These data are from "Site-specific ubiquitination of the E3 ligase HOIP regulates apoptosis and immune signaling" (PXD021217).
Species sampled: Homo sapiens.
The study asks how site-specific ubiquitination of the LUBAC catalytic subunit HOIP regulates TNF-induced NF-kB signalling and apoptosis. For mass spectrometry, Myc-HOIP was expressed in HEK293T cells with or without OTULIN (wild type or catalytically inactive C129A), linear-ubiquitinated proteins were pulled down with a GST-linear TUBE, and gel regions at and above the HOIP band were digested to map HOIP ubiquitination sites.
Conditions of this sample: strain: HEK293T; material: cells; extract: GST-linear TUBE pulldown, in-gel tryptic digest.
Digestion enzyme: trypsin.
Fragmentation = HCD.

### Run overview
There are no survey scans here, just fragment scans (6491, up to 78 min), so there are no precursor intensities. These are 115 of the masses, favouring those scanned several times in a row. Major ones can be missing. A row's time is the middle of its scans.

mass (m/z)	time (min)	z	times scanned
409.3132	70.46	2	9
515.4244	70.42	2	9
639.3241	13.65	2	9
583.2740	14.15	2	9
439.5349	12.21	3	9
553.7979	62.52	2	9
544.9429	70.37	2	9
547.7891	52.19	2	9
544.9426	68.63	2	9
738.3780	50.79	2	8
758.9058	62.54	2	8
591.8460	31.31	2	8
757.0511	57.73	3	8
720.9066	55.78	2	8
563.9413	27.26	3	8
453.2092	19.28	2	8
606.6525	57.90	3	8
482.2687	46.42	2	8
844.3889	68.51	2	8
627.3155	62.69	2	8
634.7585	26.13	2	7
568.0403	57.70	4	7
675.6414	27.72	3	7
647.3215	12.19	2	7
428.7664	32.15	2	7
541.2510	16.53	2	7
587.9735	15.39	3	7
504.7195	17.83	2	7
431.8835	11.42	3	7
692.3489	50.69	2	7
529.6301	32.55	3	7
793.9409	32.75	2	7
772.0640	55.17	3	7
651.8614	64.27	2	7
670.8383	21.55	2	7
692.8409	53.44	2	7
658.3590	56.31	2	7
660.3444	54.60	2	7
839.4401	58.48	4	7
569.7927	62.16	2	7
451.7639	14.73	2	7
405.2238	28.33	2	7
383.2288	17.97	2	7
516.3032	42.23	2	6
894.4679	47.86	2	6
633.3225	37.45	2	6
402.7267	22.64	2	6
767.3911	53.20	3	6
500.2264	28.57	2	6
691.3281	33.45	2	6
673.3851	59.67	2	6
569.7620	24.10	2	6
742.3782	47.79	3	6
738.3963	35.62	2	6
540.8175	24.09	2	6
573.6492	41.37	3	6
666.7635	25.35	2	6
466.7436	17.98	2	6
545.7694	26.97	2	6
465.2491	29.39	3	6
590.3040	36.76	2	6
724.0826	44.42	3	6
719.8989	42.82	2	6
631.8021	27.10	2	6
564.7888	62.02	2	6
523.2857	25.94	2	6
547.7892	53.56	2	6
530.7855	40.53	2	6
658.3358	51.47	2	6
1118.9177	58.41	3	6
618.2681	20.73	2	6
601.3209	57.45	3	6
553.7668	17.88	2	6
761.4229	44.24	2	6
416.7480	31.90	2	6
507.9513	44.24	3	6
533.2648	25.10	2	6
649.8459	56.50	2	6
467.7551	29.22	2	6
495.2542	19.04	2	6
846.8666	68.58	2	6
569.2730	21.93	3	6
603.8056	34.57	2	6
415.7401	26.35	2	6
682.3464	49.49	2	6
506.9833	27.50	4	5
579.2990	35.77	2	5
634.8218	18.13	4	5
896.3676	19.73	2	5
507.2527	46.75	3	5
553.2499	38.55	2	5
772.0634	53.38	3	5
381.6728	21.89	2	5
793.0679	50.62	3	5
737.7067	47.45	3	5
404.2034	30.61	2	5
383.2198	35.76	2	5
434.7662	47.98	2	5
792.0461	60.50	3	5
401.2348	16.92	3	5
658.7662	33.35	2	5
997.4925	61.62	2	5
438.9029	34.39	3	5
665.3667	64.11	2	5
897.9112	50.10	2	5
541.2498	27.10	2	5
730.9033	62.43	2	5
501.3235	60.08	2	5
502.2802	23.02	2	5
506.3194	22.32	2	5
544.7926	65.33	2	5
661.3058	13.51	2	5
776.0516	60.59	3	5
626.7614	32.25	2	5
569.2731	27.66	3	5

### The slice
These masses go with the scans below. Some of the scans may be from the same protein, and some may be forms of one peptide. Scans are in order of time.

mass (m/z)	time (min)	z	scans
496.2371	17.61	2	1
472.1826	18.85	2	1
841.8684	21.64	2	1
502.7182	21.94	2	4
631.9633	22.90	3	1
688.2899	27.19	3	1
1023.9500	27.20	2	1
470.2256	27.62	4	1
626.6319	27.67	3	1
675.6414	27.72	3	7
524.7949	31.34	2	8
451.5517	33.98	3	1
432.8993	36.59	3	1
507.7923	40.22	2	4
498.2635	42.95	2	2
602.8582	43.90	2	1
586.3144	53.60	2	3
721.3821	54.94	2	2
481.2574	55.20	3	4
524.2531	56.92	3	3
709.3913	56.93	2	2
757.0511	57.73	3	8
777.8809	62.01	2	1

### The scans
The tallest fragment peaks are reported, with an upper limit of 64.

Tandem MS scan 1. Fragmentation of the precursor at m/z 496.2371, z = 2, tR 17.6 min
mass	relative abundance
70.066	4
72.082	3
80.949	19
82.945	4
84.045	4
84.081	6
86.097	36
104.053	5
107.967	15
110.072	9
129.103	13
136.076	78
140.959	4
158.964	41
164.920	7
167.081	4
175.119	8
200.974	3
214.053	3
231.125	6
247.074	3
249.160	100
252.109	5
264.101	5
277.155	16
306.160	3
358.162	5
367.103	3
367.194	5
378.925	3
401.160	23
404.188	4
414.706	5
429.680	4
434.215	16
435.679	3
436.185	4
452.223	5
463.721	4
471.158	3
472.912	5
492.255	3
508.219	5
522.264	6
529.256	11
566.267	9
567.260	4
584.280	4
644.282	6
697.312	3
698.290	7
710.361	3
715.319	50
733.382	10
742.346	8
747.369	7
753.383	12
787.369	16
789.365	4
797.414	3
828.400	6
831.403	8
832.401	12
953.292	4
Top hit: YIADKHNM
Match probability: 99%
From: Glutathione S-transferase class-mu 26 kDa isozyme (P08515, Schistosoma japonicum)
Annotation: 264.101 is y2 | 401.160 is y3 | 529.256 is y4 | 644.282 is y5 | 715.319 is y6 | 358.162 is y6²⁺ | 828.400 is y7 | 414.706 is y7²⁺ | 277.155 is b2 | 247.074 is y2-NH3 | 697.312 is y6-H2O | 698.290 is y6-NH3 | 710.361 is b6-H2O | 249.160 is a2 | 252.109 is int HN | 452.223 is int ADKH | 84.081 is K-NH3 immonium | 86.097 is L/I immonium | 104.053 is M immonium | 110.072 is H immonium | 136.076 is Y immonium

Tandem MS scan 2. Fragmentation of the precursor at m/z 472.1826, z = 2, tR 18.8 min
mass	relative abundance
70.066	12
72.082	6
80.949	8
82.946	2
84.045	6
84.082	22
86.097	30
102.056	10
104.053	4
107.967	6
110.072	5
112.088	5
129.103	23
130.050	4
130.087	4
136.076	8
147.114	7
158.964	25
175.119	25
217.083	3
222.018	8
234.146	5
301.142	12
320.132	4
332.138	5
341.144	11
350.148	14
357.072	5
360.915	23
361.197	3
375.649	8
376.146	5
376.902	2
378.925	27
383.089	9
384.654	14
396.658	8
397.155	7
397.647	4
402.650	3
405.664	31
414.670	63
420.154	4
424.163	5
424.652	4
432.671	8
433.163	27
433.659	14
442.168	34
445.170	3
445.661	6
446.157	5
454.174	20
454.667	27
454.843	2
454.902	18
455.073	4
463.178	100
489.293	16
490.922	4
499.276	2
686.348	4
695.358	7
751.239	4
Top hit: DEGDKWR plus a calcium ion in place of two protons (+37.947 Da), site not determined
Match probability: 90%
From: Glutathione S-transferase class-mu 26 kDa isozyme (P08515, Schistosoma japonicum)
Annotation: 175.119 is y1 | 361.197 is y2 | 489.293 is y3 | 350.148 is y5²⁺ | 414.670 is y6²⁺ | 455.073 is b4 | 341.144 is y5-H2O²⁺ | 405.664 is y6-H2O²⁺ | 751.239 is b6-H2O | 217.083 is a2 | 463.178 is precursor-H2O²⁺ | 84.045 is E-H2O immonium | 84.082 is K-NH3 immonium | 102.056 is E immonium | 112.088 is R-NH3 immonium

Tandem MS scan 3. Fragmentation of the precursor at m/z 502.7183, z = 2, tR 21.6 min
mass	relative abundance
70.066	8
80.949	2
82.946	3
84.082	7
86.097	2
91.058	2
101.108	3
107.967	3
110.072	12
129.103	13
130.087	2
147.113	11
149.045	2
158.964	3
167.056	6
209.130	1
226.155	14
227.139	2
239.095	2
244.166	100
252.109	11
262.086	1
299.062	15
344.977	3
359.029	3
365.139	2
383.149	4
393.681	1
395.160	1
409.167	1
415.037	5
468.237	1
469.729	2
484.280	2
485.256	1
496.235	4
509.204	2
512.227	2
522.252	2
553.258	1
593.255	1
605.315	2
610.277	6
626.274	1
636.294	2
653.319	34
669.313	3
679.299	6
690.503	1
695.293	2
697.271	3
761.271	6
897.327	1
Top hit: HNMLGGC[+47.9847]PK
Match probability: 40%
From: Glutathione S-transferase class-mu 26 kDa isozyme (P08515, Schistosoma japonicum), if the peptide is right
Annotation: 147.113 is y1 | 244.166 is y2 | 395.160 is y3 | 509.204 is y5 | 252.109 is b2 | 383.149 is b3 | 496.235 is b4 | 553.258 is b5 | 610.277 is b6 | 761.271 is b7 | 129.103 is y1-H2O | 130.087 is y1-NH3 | 226.155 is y2-H2O | 227.139 is y2-NH3 | 365.139 is b3-H2O | 593.255 is b6-NH3 | 468.237 is a4 | 70.066 is P immonium | 84.082 is K-NH3 immonium | 86.097 is L/I immonium | 101.108 is K immonium | 110.072 is H immonium

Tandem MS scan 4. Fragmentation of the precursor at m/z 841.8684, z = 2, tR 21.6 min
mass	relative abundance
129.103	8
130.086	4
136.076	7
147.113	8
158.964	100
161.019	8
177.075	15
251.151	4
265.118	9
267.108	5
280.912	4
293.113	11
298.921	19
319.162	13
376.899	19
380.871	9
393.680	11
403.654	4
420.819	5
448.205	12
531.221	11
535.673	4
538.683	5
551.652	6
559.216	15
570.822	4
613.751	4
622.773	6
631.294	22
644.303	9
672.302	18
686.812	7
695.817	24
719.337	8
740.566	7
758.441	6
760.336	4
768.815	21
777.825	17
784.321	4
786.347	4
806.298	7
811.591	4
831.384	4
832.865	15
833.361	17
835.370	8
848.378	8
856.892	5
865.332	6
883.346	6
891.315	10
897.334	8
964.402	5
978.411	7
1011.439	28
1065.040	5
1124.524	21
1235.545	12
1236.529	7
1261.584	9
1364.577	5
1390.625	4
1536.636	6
Top hit: YEEHLYERDEGDK
Match probability: 99%
From: Glutathione S-transferase class-mu 26 kDa isozyme (P08515, Schistosoma japonicum)
Annotation: 147.113 is y1 | 319.162 is y3 | 448.205 is y4 | 719.337 is y6 | 848.378 is y7 | 1011.439 is y8 | 1124.524 is y9 | 1261.584 is y10 | 631.294 is y10²⁺ | 1390.625 is y11 | 695.817 is y11²⁺ | 760.336 is y12²⁺ | 293.113 is b2 | 559.216 is b4 | 672.302 is b5 | 835.370 is b6 | 964.402 is b7 | 1235.545 is b9 | 1364.577 is b10 | 1536.636 is b12 | 768.815 is b12²⁺ | 129.103 is y1-H2O | 130.086 is y1-NH3 | 686.812 is y11-H2O²⁺ | 265.118 is a2 | 531.221 is a4 | 644.303 is a5 | 832.865 is precursor-H2O²⁺ | 833.361 is precursor-NH3²⁺ | 251.151 is int HL | 267.108 is int EH | 136.076 is Y immonium

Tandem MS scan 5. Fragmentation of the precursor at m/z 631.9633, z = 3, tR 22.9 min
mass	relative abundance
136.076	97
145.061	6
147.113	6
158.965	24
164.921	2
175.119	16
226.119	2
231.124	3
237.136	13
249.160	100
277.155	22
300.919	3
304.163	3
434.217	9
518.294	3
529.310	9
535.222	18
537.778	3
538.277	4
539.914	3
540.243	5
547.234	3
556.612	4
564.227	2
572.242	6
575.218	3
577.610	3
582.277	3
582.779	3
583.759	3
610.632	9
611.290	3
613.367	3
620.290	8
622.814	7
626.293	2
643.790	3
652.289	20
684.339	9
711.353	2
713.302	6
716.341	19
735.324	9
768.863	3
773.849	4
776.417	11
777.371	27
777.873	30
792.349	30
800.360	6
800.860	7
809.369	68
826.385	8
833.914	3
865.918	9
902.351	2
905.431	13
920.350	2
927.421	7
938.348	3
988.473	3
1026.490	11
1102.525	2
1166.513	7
Relative to scan 1, the neutral mass is about 902.41 Da heavier. Shared peaks include scan 1's b2. Moved by the same mass, divided by the ion's charge: scan 1's y2 to 1166.513 (y10 here), y6²⁺ to 809.369 (y14²⁺ here), y7²⁺ to 865.918 (y15²⁺ here).
Top hit: YIADKHNM[+15.9949]LGGC[+45.9877]PKER
Match probability: 90%
From: Glutathione S-transferase class-mu 26 kDa isozyme (P08515, Schistosoma japonicum)
Annotation: 175.119 is y1 | 304.163 is y2 | 529.310 is y4 | 735.324 is y6 | 792.349 is y7 | 905.431 is y8 | 1166.513 is y10 | 583.759 is y10²⁺ | 652.289 is y11²⁺ | 716.341 is y12²⁺ | 773.849 is y13²⁺ | 809.369 is y14²⁺ | 539.914 is y14³⁺ | 865.918 is y15²⁺ | 577.610 is y15³⁺ | 277.155 is b2 | 988.473 is y9-CH4SO | 620.290 is y11-CH4SO²⁺ | 684.339 is y12-CH4SO²⁺ | 777.371 is y14-CH4SO²⁺ | 800.360 is y14-H2O²⁺ | 800.860 is y14-NH3²⁺ | 833.914 is y15-CH4SO²⁺ | 711.353 is b6-NH3 | 249.160 is a2 | 610.632 is precursor-CH4SO³⁺ | 626.293 is precursor-NH3³⁺ | 136.076 is Y immonium | 540.243 is y14³⁺ M+1 | 777.873 is y14-CH4SO²⁺ M+1

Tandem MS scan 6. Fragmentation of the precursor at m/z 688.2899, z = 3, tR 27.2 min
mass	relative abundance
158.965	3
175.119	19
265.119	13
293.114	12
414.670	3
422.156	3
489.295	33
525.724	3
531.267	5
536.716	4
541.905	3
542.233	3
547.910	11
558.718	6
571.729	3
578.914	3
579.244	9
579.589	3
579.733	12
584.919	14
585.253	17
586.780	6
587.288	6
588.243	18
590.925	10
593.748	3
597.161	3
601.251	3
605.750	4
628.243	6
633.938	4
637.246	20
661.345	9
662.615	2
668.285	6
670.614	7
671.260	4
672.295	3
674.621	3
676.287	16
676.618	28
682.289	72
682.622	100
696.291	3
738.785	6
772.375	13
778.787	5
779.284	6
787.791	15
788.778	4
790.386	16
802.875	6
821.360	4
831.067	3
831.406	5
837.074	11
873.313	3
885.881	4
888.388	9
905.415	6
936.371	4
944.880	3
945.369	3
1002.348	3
Relative to scan 4, the neutral mass is about 380.13 Da heavier. Recurring here: scan 4's b2 and b5. Moved by the same mass, divided by the ion's charge: scan 4's y10²⁺ to 821.360 (y12²⁺ here), y11²⁺ to 885.881 (y13²⁺ here).
Top hit: YEEHLYERDEGDKWR with a calcium ion in place of two protons (+37.947 Da) (unlocalised)
Match probability: 90%
From: Glutathione S-transferase class-mu 26 kDa isozyme (P08515, Schistosoma japonicum)
Annotation: 175.119 is y1 | 489.295 is y3 | 661.345 is y5 | 790.386 is y6 | 905.415 is y7 | 696.291 is y10²⁺ | 821.360 is y12²⁺ | 547.910 is y12³⁺ | 885.881 is y13²⁺ | 590.925 is y13³⁺ | 633.938 is y14³⁺ | 293.114 is b2 | 422.156 is b3 | 672.295 is b5 | 1002.348 is b7 | 579.733 is b8²⁺ | 637.246 is b9²⁺ | 787.791 is b12²⁺ | 944.880 is b14²⁺ | 772.375 is y6-H2O | 888.388 is y7-NH3 | 605.750 is y9-H2O²⁺ | 628.243 is b9-H2O²⁺ | 778.787 is b12-H2O²⁺ | 779.284 is b12-NH3²⁺ | 936.371 is b14-NH3²⁺ | 265.119 is a2 | 682.289 is precursor-H2O³⁺ | 682.622 is precursor-NH3³⁺

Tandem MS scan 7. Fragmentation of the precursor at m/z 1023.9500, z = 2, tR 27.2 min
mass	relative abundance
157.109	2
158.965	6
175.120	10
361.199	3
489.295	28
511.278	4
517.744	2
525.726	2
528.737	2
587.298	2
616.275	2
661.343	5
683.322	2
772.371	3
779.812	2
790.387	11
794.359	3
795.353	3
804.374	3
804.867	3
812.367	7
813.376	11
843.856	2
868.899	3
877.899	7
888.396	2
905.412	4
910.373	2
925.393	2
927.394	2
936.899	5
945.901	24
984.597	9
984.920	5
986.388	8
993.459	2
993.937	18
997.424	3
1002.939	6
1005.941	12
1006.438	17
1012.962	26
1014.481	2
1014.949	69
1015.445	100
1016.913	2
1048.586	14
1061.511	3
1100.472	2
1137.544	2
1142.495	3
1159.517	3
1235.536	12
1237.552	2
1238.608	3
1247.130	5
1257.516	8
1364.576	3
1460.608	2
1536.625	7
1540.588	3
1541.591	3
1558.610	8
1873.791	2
Compared with scan 6, this peptide measures about 15.96 Da lighter. Shared peaks include scan 6's y1, y3, y5, y6 and y7. Shifted by that mass, divided by the ion's charge: that scan's b7 to 986.388, b12²⁺ to 779.812, b14²⁺ to 936.899, y12²⁺ to 813.376, y13²⁺ to 877.899.
Top hit: YEEHLYERDEGDKWR + a sodium ion in place of a proton (+21.982 Da) (site open)
Match probability: 90%
From: Glutathione S-transferase class-mu 26 kDa isozyme (P08515, Schistosoma japonicum)
Annotation: 175.120 is y1 | 361.199 is y2 | 489.295 is y3 | 661.343 is y5 | 790.387 is y6 | 905.412 is y7 | 1061.511 is y8 | 813.376 is y12²⁺ | 877.899 is y13²⁺ | 986.388 is b7 | 1142.495 is b8 | 1257.516 is b9 | 1558.610 is b12 | 779.812 is b12²⁺ | 843.856 is b13²⁺ | 936.899 is b14²⁺ | 157.109 is y1-H2O | 587.298 is y4-NH3 | 772.371 is y6-H2O | 804.374 is y12-H2O²⁺ | 804.867 is y12-NH3²⁺ | 868.899 is y13-H2O²⁺ | 1540.588 is b12-H2O | 1541.591 is b12-NH3 | 1014.949 is precursor-H2O²⁺ | 1015.445 is precursor-NH3²⁺

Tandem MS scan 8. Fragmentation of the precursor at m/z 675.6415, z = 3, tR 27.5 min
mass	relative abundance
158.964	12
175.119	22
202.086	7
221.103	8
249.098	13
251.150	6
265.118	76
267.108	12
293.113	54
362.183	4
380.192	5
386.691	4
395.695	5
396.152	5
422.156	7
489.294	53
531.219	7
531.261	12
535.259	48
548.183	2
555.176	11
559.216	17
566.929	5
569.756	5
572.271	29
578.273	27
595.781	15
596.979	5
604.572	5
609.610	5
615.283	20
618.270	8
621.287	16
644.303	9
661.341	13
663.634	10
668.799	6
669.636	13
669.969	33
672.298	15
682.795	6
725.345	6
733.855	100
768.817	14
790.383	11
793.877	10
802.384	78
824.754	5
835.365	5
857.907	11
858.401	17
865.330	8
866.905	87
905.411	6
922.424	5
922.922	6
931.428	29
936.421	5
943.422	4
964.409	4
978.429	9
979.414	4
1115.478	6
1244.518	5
Compared with scan 7, this peptide measures about 21.98 Da lighter. Shared peaks include that scan's y1, y3, y5, y6 and y7. Moved by the same mass, divided by the ion's charge: scan 7's b7 to 964.409, b12²⁺ to 768.817, y12²⁺ to 802.384, y13²⁺ to 866.905.
Top hit: YEEHLYERDEGDKWR
Match probability: 99%
From: Glutathione S-transferase class-mu 26 kDa isozyme (P08515, Schistosoma japonicum)
Annotation: 175.119 is y1 | 489.294 is y3 | 661.341 is y5 | 790.383 is y6 | 395.695 is y6²⁺ | 905.411 is y7 | 531.261 is y8²⁺ | 595.781 is y9²⁺ | 733.855 is y11²⁺ | 802.384 is y12²⁺ | 535.259 is y12³⁺ | 866.905 is y13²⁺ | 578.273 is y13³⁺ | 931.428 is y14²⁺ | 621.287 is y14³⁺ | 293.113 is b2 | 422.156 is b3 | 559.216 is b4 | 672.298 is b5 | 835.365 is b6 | 964.409 is b7 | 618.270 is b9²⁺ | 682.795 is b10²⁺ | 768.817 is b12²⁺ | 386.691 is y6-H2O²⁺ | 668.799 is y10-NH3²⁺ | 725.345 is y11-NH3²⁺ | 793.877 is y12-NH3²⁺ | 857.907 is y13-H2O²⁺ | 922.424 is y14-H2O²⁺ | 922.922 is y14-NH3²⁺ | 265.118 is a2 | 531.219 is a4 | 644.303 is a5 | 669.636 is precursor-H2O³⁺ | 669.969 is precursor-NH3³⁺ | 249.098 is int EH-H2O | 251.150 is int HL | 267.108 is int EH | 362.183 is int EHL-H2O | 380.192 is int EHL | 396.152 is int EEH | 858.401 is y13-H2O²⁺ M+1

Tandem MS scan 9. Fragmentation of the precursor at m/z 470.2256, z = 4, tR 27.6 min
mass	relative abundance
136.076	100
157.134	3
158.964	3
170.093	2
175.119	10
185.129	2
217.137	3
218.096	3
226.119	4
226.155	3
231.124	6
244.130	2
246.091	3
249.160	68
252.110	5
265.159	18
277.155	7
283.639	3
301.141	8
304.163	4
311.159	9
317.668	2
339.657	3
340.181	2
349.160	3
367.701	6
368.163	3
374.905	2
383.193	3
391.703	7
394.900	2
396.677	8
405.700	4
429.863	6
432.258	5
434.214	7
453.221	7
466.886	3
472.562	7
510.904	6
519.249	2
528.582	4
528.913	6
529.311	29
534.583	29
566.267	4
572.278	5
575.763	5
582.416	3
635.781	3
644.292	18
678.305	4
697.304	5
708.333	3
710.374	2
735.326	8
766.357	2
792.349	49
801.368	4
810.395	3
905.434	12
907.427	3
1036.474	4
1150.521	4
Against scan 5, the neutral mass is about 15.99 Da lighter. Recurring here: that scan's b2, y1, y2, y4, y6, y7 and y8. Shifted by that mass, divided by the ion's charge: that scan's y10 to 1150.521, y10²⁺ to 575.763, y11²⁺ to 644.292, y12²⁺ to 708.333, y14²⁺ to 801.368.
Top hit: YIADKHNMLGGC[+45.9877]PKER
Match probability: 90%
From: Glutathione S-transferase class-mu 26 kDa isozyme (P08515, Schistosoma japonicum)
Annotation: 175.119 is y1 | 304.163 is y2 | 432.258 is y3 | 529.311 is y4 | 265.159 is y4²⁺ | 678.305 is y5 | 339.657 is y5²⁺ | 735.326 is y6 | 792.349 is y7 | 396.677 is y7²⁺ | 905.434 is y8 | 453.221 is y8²⁺ | 1036.474 is y9 | 1150.521 is y10 | 575.763 is y10²⁺ | 644.292 is y11²⁺ | 429.863 is y11³⁺ | 708.333 is y12²⁺ | 472.562 is y12³⁺ | 510.904 is y13³⁺ | 801.368 is y14²⁺ | 534.583 is y14³⁺ | 277.155 is b2 | 635.781 is y11-NH3²⁺ | 249.160 is a2 | 157.134 is int IA-CO | 185.129 is int IA | 218.096 is int NM-CO | 226.155 is int PK | 244.130 is int DK | 246.091 is int NM | 252.110 is int HN | 136.076 is Y immonium

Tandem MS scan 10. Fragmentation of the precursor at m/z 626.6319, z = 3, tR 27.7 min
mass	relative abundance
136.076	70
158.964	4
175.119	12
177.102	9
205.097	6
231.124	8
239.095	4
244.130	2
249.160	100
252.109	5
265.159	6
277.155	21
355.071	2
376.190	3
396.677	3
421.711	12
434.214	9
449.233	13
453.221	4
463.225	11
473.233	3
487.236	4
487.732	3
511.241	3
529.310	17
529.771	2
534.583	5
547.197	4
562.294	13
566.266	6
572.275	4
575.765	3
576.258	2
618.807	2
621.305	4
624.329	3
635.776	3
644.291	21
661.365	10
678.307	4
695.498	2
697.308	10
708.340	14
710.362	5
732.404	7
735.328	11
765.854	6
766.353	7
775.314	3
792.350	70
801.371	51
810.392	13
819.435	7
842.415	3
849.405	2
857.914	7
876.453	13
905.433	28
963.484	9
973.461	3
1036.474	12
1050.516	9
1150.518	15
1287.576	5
The same neutral mass as scan 9, in a different charge state and at about the same time. Recurring here: that scan's y8²⁺, y9, y10, y10²⁺, y11²⁺, y12²⁺, y14²⁺ and y14³⁺.
Top hit: YIADKHNMLGGC[+45.9877]PKER
Match probability: 90%
From: Glutathione S-transferase class-mu 26 kDa isozyme (P08515, Schistosoma japonicum)
Annotation: 175.119 is y1 | 529.310 is y4 | 265.159 is y4²⁺ | 678.307 is y5 | 735.328 is y6 | 792.350 is y7 | 396.677 is y7²⁺ | 905.433 is y8 | 453.221 is y8²⁺ | 1036.474 is y9 | 1150.518 is y10 | 575.765 is y10²⁺ | 1287.576 is y11 | 644.291 is y11²⁺ | 708.340 is y12²⁺ | 765.854 is y13²⁺ | 801.371 is y14²⁺ | 534.583 is y14³⁺ | 857.914 is y15²⁺ | 572.275 is y15³⁺ | 277.155 is b2 | 842.415 is b7 | 421.711 is b7²⁺ | 973.461 is b8 | 487.236 is b8²⁺ | 635.776 is y11-NH3²⁺ | 849.405 is y15-NH3²⁺ | 710.362 is b6-H2O | 249.160 is a2 | 244.130 is int DK | 252.109 is int HN | 511.241 is int KHNM | 136.076 is Y immonium | 766.353 is y13²⁺ M+1

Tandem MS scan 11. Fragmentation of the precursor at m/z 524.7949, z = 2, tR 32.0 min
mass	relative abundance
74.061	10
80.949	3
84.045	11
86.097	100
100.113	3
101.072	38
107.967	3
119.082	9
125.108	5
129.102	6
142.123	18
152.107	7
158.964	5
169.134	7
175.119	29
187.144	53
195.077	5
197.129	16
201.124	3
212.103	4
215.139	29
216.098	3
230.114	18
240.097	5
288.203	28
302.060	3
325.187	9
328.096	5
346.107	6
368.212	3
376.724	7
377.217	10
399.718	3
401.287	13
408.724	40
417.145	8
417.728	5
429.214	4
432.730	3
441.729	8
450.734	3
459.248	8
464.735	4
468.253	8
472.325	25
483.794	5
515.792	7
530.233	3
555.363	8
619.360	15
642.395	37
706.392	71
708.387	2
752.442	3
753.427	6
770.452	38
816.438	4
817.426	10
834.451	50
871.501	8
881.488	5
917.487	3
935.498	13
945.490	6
Top hit: LTQSM[Oxidation]AIIR
Match probability: 99%
From: Glutathione S-transferase class-mu 26 kDa isozyme (P08515, Schistosoma japonicum)
Annotation: 175.119 is y1 | 288.203 is y2 | 401.287 is y3 | 472.325 is y4 | 619.360 is y5 | 706.392 is y6 | 834.451 is y7 | 417.728 is y7²⁺ | 935.498 is y8 | 468.253 is y8²⁺ | 215.139 is b2 | 555.363 is y5-CH4SO | 642.395 is y6-CH4SO | 770.452 is y7-CH4SO | 816.438 is y7-H2O | 817.426 is y7-NH3 | 408.724 is y7-H2O²⁺ | 871.501 is y8-CH4SO | 917.487 is y8-H2O | 459.248 is y8-H2O²⁺ | 197.129 is b2-H2O | 325.187 is b3-H2O | 187.144 is a2 | 515.792 is precursor-H2O²⁺ | 212.103 is int TQ-H2O | 216.098 is int QS | 230.114 is int TQ | 74.061 is T immonium | 84.045 is Q-NH3 immonium | 86.097 is L/I immonium | 101.072 is Q immonium

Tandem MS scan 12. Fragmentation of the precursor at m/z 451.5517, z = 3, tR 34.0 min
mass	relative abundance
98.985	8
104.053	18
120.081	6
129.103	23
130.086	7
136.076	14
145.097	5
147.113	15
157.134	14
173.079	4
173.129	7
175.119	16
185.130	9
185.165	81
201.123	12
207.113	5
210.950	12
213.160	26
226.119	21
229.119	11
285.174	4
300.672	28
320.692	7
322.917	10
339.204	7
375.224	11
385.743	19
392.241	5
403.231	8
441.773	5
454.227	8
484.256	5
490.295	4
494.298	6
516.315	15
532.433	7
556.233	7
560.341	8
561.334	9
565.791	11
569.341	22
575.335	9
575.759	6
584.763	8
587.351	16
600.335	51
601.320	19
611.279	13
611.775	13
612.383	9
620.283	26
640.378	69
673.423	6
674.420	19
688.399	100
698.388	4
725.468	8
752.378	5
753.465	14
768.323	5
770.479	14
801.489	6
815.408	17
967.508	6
Top hit: unidentified

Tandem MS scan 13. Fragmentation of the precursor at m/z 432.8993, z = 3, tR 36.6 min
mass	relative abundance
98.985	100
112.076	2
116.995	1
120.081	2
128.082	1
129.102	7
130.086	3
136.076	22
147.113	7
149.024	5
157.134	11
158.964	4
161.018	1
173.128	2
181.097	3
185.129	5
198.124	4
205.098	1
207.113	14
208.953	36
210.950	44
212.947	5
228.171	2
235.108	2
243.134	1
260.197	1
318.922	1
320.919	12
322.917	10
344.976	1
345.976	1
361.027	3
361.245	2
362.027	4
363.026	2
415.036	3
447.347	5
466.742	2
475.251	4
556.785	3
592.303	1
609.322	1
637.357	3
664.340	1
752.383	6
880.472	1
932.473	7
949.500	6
Top hit: IAYS[Dehydrated]KDFETLK
Match probability: 90%
From: Glutathione S-transferase class-mu 26 kDa isozyme (P08515, Schistosoma japonicum)
Annotation: 147.113 is y1 | 260.197 is y2 | 361.245 is y3 | 637.357 is y5 | 752.383 is y6 | 880.472 is y7 | 949.500 is y8 | 475.251 is y8²⁺ | 556.785 is y9²⁺ | 592.303 is y10²⁺ | 185.129 is b2 | 129.102 is y1-H2O | 130.086 is y1-NH3 | 932.473 is y8-NH3 | 466.742 is y8-NH3²⁺ | 157.134 is a2 | 120.081 is F immonium | 136.076 is Y immonium

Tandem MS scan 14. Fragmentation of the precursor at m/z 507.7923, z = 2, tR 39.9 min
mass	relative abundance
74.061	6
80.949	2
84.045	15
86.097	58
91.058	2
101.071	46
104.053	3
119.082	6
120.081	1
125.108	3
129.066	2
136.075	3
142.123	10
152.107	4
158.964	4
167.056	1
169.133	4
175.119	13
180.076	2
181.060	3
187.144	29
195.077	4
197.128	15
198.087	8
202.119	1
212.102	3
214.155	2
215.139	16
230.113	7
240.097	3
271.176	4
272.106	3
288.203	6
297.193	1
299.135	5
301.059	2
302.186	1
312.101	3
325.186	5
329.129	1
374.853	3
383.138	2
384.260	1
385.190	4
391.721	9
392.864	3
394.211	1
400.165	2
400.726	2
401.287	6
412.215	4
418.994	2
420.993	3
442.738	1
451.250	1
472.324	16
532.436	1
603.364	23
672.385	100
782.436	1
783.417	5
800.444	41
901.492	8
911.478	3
Compared with scan 11, the neutral mass is about 34.01 Da lighter. Recurring here: that scan's b2, y1, y2, y3 and y4. Shifted by that mass, divided by the ion's charge: scan 11's y6 to 672.385, y7 to 800.444, y7²⁺ to 400.726, y8 to 901.492, y8²⁺ to 451.250.
Top hit: LTQS[Dehydrated]MAIIR
Match probability: 90%
From: Glutathione S-transferase class-mu 26 kDa isozyme (P08515, Schistosoma japonicum)
Annotation: 175.119 is y1 | 288.203 is y2 | 401.287 is y3 | 472.324 is y4 | 603.364 is y5 | 302.186 is y5²⁺ | 672.385 is y6 | 800.444 is y7 | 400.726 is y7²⁺ | 901.492 is y8 | 451.250 is y8²⁺ | 215.139 is b2 | 412.215 is b4 | 271.176 is y2-NH3 | 384.260 is y3-NH3 | 782.436 is y7-H2O | 783.417 is y7-NH3 | 391.721 is y7-H2O²⁺ | 442.738 is y8-NH3²⁺ | 197.128 is b2-H2O | 325.186 is b3-H2O | 394.211 is b4-H2O | 187.144 is a2 | 180.076 is int QS[Dehydrated]-H2O | 198.087 is int QS[Dehydrated] | 202.119 is int TQ-CO | 212.102 is int TQ-H2O | 230.113 is int TQ | 272.106 is int S[Dehydrated]MA | 299.135 is int TQS[Dehydrated] | 329.129 is int QS[Dehydrated]M | 385.190 is int S[Dehydrated]MAI | 400.165 is int QS[Dehydrated]MA | 74.061 is T immonium | 84.045 is Q-NH3 immonium | 86.097 is L/I immonium | 101.071 is Q immonium | 104.053 is M immonium

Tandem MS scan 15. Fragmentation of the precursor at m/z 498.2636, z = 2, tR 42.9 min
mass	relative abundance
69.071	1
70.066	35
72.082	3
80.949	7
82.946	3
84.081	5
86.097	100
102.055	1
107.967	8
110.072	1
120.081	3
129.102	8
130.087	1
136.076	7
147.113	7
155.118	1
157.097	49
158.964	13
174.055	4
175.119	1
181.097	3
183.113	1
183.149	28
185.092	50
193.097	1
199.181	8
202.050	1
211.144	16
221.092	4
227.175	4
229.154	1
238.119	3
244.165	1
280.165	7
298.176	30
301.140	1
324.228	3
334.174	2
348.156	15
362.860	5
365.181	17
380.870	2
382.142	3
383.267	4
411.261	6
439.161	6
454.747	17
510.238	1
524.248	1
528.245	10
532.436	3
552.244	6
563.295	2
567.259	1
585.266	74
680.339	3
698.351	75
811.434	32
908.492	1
Top hit: SPILGYW[Dioxidation]K
Match probability: 90%
From: Glutathione S-transferase class-mu 26 kDa isozyme (P08515, Schistosoma japonicum)
Annotation: 147.113 is y1 | 365.181 is y2 | 528.245 is y3 | 585.266 is y4 | 698.351 is y5 | 811.434 is y6 | 908.492 is y7 | 454.747 is y7²⁺ | 185.092 is b2 | 298.176 is b3 | 411.261 is b4 | 129.102 is y1-H2O | 130.087 is y1-NH3 | 348.156 is y2-NH3 | 510.238 is y3-H2O | 567.259 is y4-H2O | 280.165 is b3-H2O | 157.097 is a2 | 383.267 is a4 | 183.149 is int PI-CO | 193.097 is int GY-CO | 199.181 is int IL-CO | 211.144 is int PI | 221.092 is int GY | 227.175 is int IL | 324.228 is int PIL | 334.174 is int LGY | 382.142 is int YW[Dioxidation] | 439.161 is int GYW[Dioxidation] | 552.244 is int LGYW[Dioxidation] | 70.066 is P immonium | 84.081 is K-NH3 immonium | 86.097 is L/I immonium | 136.076 is Y immonium

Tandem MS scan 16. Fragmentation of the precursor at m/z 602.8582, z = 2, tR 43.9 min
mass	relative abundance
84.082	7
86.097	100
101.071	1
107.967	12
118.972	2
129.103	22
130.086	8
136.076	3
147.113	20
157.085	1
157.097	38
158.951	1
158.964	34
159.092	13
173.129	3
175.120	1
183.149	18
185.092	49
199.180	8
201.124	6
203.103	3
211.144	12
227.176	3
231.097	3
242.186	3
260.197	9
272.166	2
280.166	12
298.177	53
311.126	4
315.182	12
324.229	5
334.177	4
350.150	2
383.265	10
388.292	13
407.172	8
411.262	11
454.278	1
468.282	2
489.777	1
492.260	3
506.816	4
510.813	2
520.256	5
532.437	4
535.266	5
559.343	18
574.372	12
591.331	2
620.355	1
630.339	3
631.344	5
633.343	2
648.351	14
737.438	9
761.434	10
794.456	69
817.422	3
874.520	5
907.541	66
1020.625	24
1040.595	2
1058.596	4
Compared with scan 15, this peptide measures about 209.19 Da heavier. Shared peaks include that scan's b2, b3, b4 and y1. Shifted by that mass: scan 15's y2 to 574.372 (y4 here), y3 to 737.438 (y5 here), y4 to 794.456 (y6 here), y5 to 907.541 (y7 here), y6 to 1020.625 (y8 here).
Top hit: SPILGYWKIK
Match probability: 99%
From: Glutathione S-transferase class-mu 26 kDa isozyme (P08515, Schistosoma japonicum)
Annotation: 147.113 is y1 | 260.197 is y2 | 388.292 is y3 | 574.372 is y4 | 737.438 is y5 | 794.456 is y6 | 907.541 is y7 | 454.278 is y7²⁺ | 1020.625 is y8 | 510.813 is y8²⁺ | 559.343 is y9²⁺ | 185.092 is b2 | 298.177 is b3 | 411.262 is b4 | 468.282 is b5 | 631.344 is b6 | 817.422 is b7 | 1058.596 is b9 | 129.103 is y1-H2O | 130.086 is y1-NH3 | 242.186 is y2-H2O | 280.166 is b3-H2O | 1040.595 is b9-H2O | 157.097 is a2 | 383.265 is a4 | 183.149 is int PI-CO | 199.180 is int IL-CO | 211.144 is int PI | 227.176 is int IL | 315.182 is int WK | 324.229 is int PIL | 334.177 is int LGY | 350.150 is int YW | 407.172 is int GYW | 520.256 is int LGYW | 535.266 is int GYWK | 591.331 is int YWKI | 84.082 is K-NH3 immonium | 86.097 is L/I immonium | 136.076 is Y immonium | 159.092 is W immonium

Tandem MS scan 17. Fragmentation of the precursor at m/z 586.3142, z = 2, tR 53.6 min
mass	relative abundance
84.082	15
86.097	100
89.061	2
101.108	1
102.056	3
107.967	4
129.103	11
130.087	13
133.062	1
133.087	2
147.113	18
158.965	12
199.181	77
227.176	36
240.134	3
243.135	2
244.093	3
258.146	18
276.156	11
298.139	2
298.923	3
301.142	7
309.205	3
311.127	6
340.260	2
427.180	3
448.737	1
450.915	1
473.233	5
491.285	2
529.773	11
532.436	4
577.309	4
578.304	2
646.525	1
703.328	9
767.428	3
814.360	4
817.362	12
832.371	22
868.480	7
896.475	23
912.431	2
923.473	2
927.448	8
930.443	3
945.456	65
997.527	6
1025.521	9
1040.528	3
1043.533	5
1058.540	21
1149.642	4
Top hit: LLLEYLEEK and a sodium ion in place of a proton (+21.982 Da), position not fixed by the fragments
Match probability: 90%
From: Glutathione S-transferase class-mu 26 kDa isozyme (P08515, Schistosoma japonicum)
Annotation: 147.113 is y1 | 276.156 is y2 | 427.180 is y3 | 703.328 is y5 | 832.371 is y6 | 945.456 is y7 | 473.233 is y7²⁺ | 1058.540 is y8 | 529.773 is y8²⁺ | 227.176 is b2 | 340.260 is b3 | 896.475 is b7 | 1025.521 is b8 | 129.103 is y1-H2O | 130.087 is y1-NH3 | 258.146 is y2-H2O | 814.360 is y6-H2O | 927.448 is y7-H2O | 1040.528 is y8-H2O | 199.181 is a2 | 868.480 is a7 | 997.527 is a8 | 577.309 is precursor-H2O²⁺ | 243.135 is int LE | 84.082 is K-NH3 immonium | 86.097 is L/I immonium | 101.108 is K immonium | 102.056 is E immonium

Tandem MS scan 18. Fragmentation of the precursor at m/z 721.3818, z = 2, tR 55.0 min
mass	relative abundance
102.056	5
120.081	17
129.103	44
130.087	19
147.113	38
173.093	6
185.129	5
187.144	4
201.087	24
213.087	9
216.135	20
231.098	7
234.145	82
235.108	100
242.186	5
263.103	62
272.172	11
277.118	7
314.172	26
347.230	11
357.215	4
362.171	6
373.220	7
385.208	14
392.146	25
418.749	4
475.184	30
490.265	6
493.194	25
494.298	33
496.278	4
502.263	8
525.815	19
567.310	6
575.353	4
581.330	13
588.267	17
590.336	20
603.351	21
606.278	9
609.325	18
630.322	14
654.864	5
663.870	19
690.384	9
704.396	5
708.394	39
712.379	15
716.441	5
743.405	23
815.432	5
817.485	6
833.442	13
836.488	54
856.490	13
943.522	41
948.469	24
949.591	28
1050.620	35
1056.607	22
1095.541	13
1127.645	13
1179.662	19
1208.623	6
Top hit: DFETLKVDFLSK
Match probability: 99%
From: Glutathione S-transferase class-mu 26 kDa isozyme (P08515, Schistosoma japonicum)
Annotation: 147.113 is y1 | 234.145 is y2 | 347.230 is y3 | 494.298 is y4 | 609.325 is y5 | 708.394 is y6 | 836.488 is y7 | 418.749 is y7²⁺ | 1050.620 is y9 | 525.815 is y9²⁺ | 1179.662 is y10 | 590.336 is y10²⁺ | 663.870 is y11²⁺ | 263.103 is b2 | 392.146 is b3 | 493.194 is b4 | 606.278 is b5 | 833.442 is b7 | 948.469 is b8 | 1095.541 is b9 | 1208.623 is b10 | 129.103 is y1-H2O | 130.087 is y1-NH3 | 216.135 is y2-H2O | 690.384 is y6-H2O | 581.330 is y10-H2O²⁺ | 654.864 is y11-H2O²⁺ | 475.184 is b4-H2O | 588.267 is b5-H2O | 815.432 is b7-H2O | 235.108 is a2 | 712.379 is precursor-H2O²⁺ | 213.087 is int ET-H2O | 231.098 is int ET | 242.186 is int LK | 277.118 is int FE | 362.171 is int VDF | 490.265 is int KVDF | 102.056 is E immonium | 120.081 is F immonium
Apparently also in the isolation window: AELALSLLQETPR (2+, m/z 720.91): 201.087 is b2 | 272.172 is y2 | 314.172 is b3 | 373.220 is y3 | 385.208 is b4 | 502.263 is y4 | 630.322 is y5 | 743.405 is y6 | 856.490 is y7 | 943.522 is y8 | 1056.607 is y9 | 1127.645 is y10

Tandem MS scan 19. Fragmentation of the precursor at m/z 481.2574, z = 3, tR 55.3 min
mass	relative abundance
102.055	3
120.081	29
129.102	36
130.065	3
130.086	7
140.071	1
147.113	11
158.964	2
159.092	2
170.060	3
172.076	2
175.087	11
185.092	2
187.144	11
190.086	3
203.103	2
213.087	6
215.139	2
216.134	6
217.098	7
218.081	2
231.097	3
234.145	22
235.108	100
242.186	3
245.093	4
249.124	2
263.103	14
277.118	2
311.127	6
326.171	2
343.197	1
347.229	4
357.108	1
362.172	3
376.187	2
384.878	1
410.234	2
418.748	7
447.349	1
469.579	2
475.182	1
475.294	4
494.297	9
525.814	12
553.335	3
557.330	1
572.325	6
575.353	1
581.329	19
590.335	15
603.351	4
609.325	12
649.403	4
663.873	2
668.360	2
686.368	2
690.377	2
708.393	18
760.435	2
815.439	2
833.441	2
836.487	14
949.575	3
The same neutral mass as scan 18, in a different charge state and at about the same time. Recurring here: scan 18's y4, y5, y6, y7, y7²⁺, y9²⁺, y10²⁺ and y11²⁺.
Top hit: DFETLKVDFLSK
Match probability: 99%
From: Glutathione S-transferase class-mu 26 kDa isozyme (P08515, Schistosoma japonicum)
Annotation: 147.113 is y1 | 234.145 is y2 | 347.229 is y3 | 494.297 is y4 | 609.325 is y5 | 708.393 is y6 | 836.487 is y7 | 418.748 is y7²⁺ | 949.575 is y8 | 475.294 is y8²⁺ | 525.814 is y9²⁺ | 590.335 is y10²⁺ | 663.873 is y11²⁺ | 263.103 is b2 | 833.441 is b7 | 129.102 is y1-H2O | 130.086 is y1-NH3 | 216.134 is y2-H2O | 690.377 is y6-H2O | 410.234 is y7-NH3²⁺ | 581.329 is y10-H2O²⁺ | 245.093 is b2-H2O | 475.182 is b4-H2O | 235.108 is a2 | 187.144 is int TL-CO | 203.103 is int ET-CO | 213.087 is int ET-H2O | 215.139 is int TL | 231.097 is int ET | 242.186 is int LK | 249.124 is int FE-CO | 277.118 is int FE | 343.197 is int KVD | 362.172 is int VDF | 376.187 is int DFL | 102.055 is E immonium | 120.081 is F immonium

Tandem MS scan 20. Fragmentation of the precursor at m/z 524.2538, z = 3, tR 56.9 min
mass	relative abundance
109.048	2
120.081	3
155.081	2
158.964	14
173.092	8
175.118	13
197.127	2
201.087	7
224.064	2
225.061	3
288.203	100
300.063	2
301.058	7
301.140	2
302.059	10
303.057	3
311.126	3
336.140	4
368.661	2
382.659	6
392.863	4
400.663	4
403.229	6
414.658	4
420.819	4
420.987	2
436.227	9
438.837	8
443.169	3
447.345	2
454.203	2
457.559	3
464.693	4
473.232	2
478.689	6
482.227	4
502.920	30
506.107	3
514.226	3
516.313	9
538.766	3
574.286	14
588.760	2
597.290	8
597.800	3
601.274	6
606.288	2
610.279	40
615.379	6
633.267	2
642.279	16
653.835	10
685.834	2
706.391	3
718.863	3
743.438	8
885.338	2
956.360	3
Top hit: AEISM[Oxidation]LEGAVLDIR and a calcium ion in place of two protons (+37.947 Da), position not fixed by the fragments
Match probability: 90%
From: Glutathione S-transferase class-mu 26 kDa isozyme (P08515, Schistosoma japonicum)
Annotation: 175.118 is y1 | 288.203 is y2 | 403.229 is y3 | 516.313 is y4 | 615.379 is y5 | 743.438 is y7 | 685.834 is y12²⁺ | 457.559 is y12³⁺ | 201.087 is b2 | 885.338 is b8 | 956.360 is b9 | 653.835 is y12-CH4SO²⁺ | 173.092 is a2 | 502.920 is precursor-CH4SO³⁺

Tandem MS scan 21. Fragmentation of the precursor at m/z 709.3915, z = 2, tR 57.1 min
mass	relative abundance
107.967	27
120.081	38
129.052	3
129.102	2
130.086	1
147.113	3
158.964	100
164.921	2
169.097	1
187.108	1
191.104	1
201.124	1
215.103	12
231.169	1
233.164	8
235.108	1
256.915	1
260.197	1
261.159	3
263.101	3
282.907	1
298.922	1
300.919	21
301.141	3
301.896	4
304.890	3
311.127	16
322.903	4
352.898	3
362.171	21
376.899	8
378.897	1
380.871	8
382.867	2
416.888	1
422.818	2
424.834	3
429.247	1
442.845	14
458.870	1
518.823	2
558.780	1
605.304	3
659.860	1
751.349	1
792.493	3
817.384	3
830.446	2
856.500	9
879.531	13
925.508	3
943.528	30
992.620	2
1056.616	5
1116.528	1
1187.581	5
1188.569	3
Top hit: VDFLSKLPE[Dehydrated]M[Oxidation]LK
Match probability: 70%
Not ruled out: VDFLS[Dehydrated]KLPEM[Oxidation]LK 5%
The fragments leave the site open.
From: Glutathione S-transferase class-mu 26 kDa isozyme (P08515, Schistosoma japonicum), if the peptide is right
Annotation for the leading candidate: 147.113 is y1 | 260.197 is y2 | 856.500 is y7 | 943.528 is y8 | 1056.616 is y9 | 659.860 is y11²⁺ | 215.103 is b2 | 362.171 is b3 | 129.102 is y1-H2O | 130.086 is y1-NH3 | 792.493 is y7-CH4SO | 879.531 is y8-CH4SO | 925.508 is y8-H2O | 992.620 is y9-CH4SO | 187.108 is a2 | 120.081 is F immonium

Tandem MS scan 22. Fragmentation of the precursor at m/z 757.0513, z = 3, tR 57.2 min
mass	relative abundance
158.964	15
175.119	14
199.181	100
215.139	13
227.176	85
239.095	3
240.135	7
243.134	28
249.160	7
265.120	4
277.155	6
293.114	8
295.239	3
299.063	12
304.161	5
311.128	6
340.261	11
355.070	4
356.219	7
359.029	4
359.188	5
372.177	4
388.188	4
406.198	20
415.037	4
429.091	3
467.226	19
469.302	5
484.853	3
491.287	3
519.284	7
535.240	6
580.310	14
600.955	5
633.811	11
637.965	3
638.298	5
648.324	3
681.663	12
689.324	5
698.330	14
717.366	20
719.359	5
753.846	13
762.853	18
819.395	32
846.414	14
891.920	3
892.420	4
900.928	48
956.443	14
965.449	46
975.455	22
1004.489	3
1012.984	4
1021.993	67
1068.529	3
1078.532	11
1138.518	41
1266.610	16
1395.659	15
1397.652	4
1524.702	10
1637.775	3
Against scan 17, the neutral mass is about 1097.52 Da heavier. Recurring here: scan 17's b2 and b3. Moved by the same mass, divided by the ion's charge: that scan's y3 to 1524.702 (y11 here), y7²⁺ to 1021.993 (y15²⁺ here), y8²⁺ to 1078.532 (y16²⁺ here).
Top hit: LLLEYLEEKYEEHLYER
Match probability: 99%
From: Glutathione S-transferase class-mu 26 kDa isozyme (P08515, Schistosoma japonicum)
Annotation: 175.119 is y1 | 304.161 is y2 | 467.226 is y3 | 580.310 is y4 | 717.366 is y5 | 359.188 is y5²⁺ | 846.414 is y6 | 975.455 is y7 | 1138.518 is y8 | 1266.610 is y9 | 633.811 is y9²⁺ | 1395.659 is y10 | 698.330 is y10²⁺ | 1524.702 is y11 | 762.853 is y11²⁺ | 1637.775 is y12 | 819.395 is y12²⁺ | 900.928 is y13²⁺ | 965.449 is y14²⁺ | 1021.993 is y15²⁺ | 681.663 is y15³⁺ | 1078.532 is y16²⁺ | 719.359 is y16³⁺ | 227.176 is b2 | 340.261 is b3 | 469.302 is b4 | 689.324 is y10-H2O²⁺ | 753.846 is y11-H2O²⁺ | 891.920 is y13-H2O²⁺ | 892.420 is y13-NH3²⁺ | 956.443 is y14-H2O²⁺ | 1012.984 is y15-H2O²⁺ | 199.181 is a2 | 215.139 is int LE-CO | 243.134 is int LE | 249.160 is int YL-CO | 265.120 is int EY-CO | 277.155 is int YL | 293.114 is int EY | 356.219 is int LLE | 372.177 is int LEE | 388.188 is int LEY-H2O | 406.198 is int LEY | 519.284 is int LLEY | 535.240 is int EYLE

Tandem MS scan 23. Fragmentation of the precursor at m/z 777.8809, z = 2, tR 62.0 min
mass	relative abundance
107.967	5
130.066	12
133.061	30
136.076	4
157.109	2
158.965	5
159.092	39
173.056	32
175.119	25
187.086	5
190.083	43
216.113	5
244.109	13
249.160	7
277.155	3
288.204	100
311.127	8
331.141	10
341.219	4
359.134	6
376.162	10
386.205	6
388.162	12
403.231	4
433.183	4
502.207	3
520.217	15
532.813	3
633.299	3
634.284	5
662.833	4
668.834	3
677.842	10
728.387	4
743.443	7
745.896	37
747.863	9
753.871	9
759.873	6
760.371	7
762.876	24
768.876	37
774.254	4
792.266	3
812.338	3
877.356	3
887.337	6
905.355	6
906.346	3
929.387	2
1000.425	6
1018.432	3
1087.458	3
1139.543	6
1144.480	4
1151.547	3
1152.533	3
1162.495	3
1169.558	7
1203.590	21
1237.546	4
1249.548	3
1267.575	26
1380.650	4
Top hit: no peptide assigned

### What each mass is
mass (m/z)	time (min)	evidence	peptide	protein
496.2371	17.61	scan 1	YIADKHNM	Glutathione S-transferase class-mu 26 kDa isozyme (P08515)
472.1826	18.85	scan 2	DEGDKWR plus a calcium ion in place of two protons (+37.947 Da), site not determined	Glutathione S-transferase class-mu 26 kDa isozyme (P08515)
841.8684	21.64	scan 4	YEEHLYERDEGDK	Glutathione S-transferase class-mu 26 kDa isozyme (P08515)
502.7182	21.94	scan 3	HNMLGGC[+47.9847]PK (only a guess)	Glutathione S-transferase class-mu 26 kDa isozyme (P08515), if the peptide is right
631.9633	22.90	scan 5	YIADKHNM[+15.9949]LGGC[+45.9877]PKER	Glutathione S-transferase class-mu 26 kDa isozyme (P08515)
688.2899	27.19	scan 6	YEEHLYERDEGDKWR with a calcium ion in place of two protons (+37.947 Da) (unlocalised)	Glutathione S-transferase class-mu 26 kDa isozyme (P08515)
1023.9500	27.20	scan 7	YEEHLYERDEGDKWR plus a sodium ion in place of a proton (+21.982 Da), site not determined	Glutathione S-transferase class-mu 26 kDa isozyme (P08515)
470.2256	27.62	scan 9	YIADKHNMLGGC[+45.9877]PKER	Glutathione S-transferase class-mu 26 kDa isozyme (P08515)
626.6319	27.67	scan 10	YIADKHNMLGGC[+45.9877]PKER	Glutathione S-transferase class-mu 26 kDa isozyme (P08515)
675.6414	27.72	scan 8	YEEHLYERDEGDKWR	Glutathione S-transferase class-mu 26 kDa isozyme (P08515)
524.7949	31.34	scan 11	LTQSM[Oxidation]AIIR	Glutathione S-transferase class-mu 26 kDa isozyme (P08515)
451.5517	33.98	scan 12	no label	-
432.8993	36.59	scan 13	IAYS[Dehydrated]KDFETLK	Glutathione S-transferase class-mu 26 kDa isozyme (P08515)
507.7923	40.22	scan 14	LTQS[Dehydrated]MAIIR	Glutathione S-transferase class-mu 26 kDa isozyme (P08515)
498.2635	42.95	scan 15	SPILGYW[Dioxidation]K	Glutathione S-transferase class-mu 26 kDa isozyme (P08515)
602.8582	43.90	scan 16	SPILGYWKIK	Glutathione S-transferase class-mu 26 kDa isozyme (P08515)
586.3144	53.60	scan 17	LLLEYLEEK with a sodium ion in place of a proton (+21.982 Da); the site is not settled	Glutathione S-transferase class-mu 26 kDa isozyme (P08515)
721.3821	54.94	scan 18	DFETLKVDFLSK	Glutathione S-transferase class-mu 26 kDa isozyme (P08515)
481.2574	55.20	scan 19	DFETLKVDFLSK	Glutathione S-transferase class-mu 26 kDa isozyme (P08515)
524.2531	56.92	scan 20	AEISM[Oxidation]LEGAVLDIR + a calcium ion in place of two protons (+37.947 Da) (site open)	Glutathione S-transferase class-mu 26 kDa isozyme (P08515)
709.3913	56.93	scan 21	VDFLSKLPE[Dehydrated]M[Oxidation]LK (uncertain)	Glutathione S-transferase class-mu 26 kDa isozyme (P08515), if the peptide is right
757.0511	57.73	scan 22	LLLEYLEEKYEEHLYER	Glutathione S-transferase class-mu 26 kDa isozyme (P08515)
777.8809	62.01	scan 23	no label	-

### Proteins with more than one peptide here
- Scans 1, 2, 4, 5, 6, 7, 8, 9, 10, 11, 13, 14, 15, 16, 17, 18, 19, 20 and 22: 13 peptides of Glutathione S-transferase class-mu 26 kDa isozyme (P08515, Schistosoma japonicum). These scans cover residues 2-11, 19-42, 65-103 and 109-125 of its 218 residues. Scans 3 and 21 may belong here too.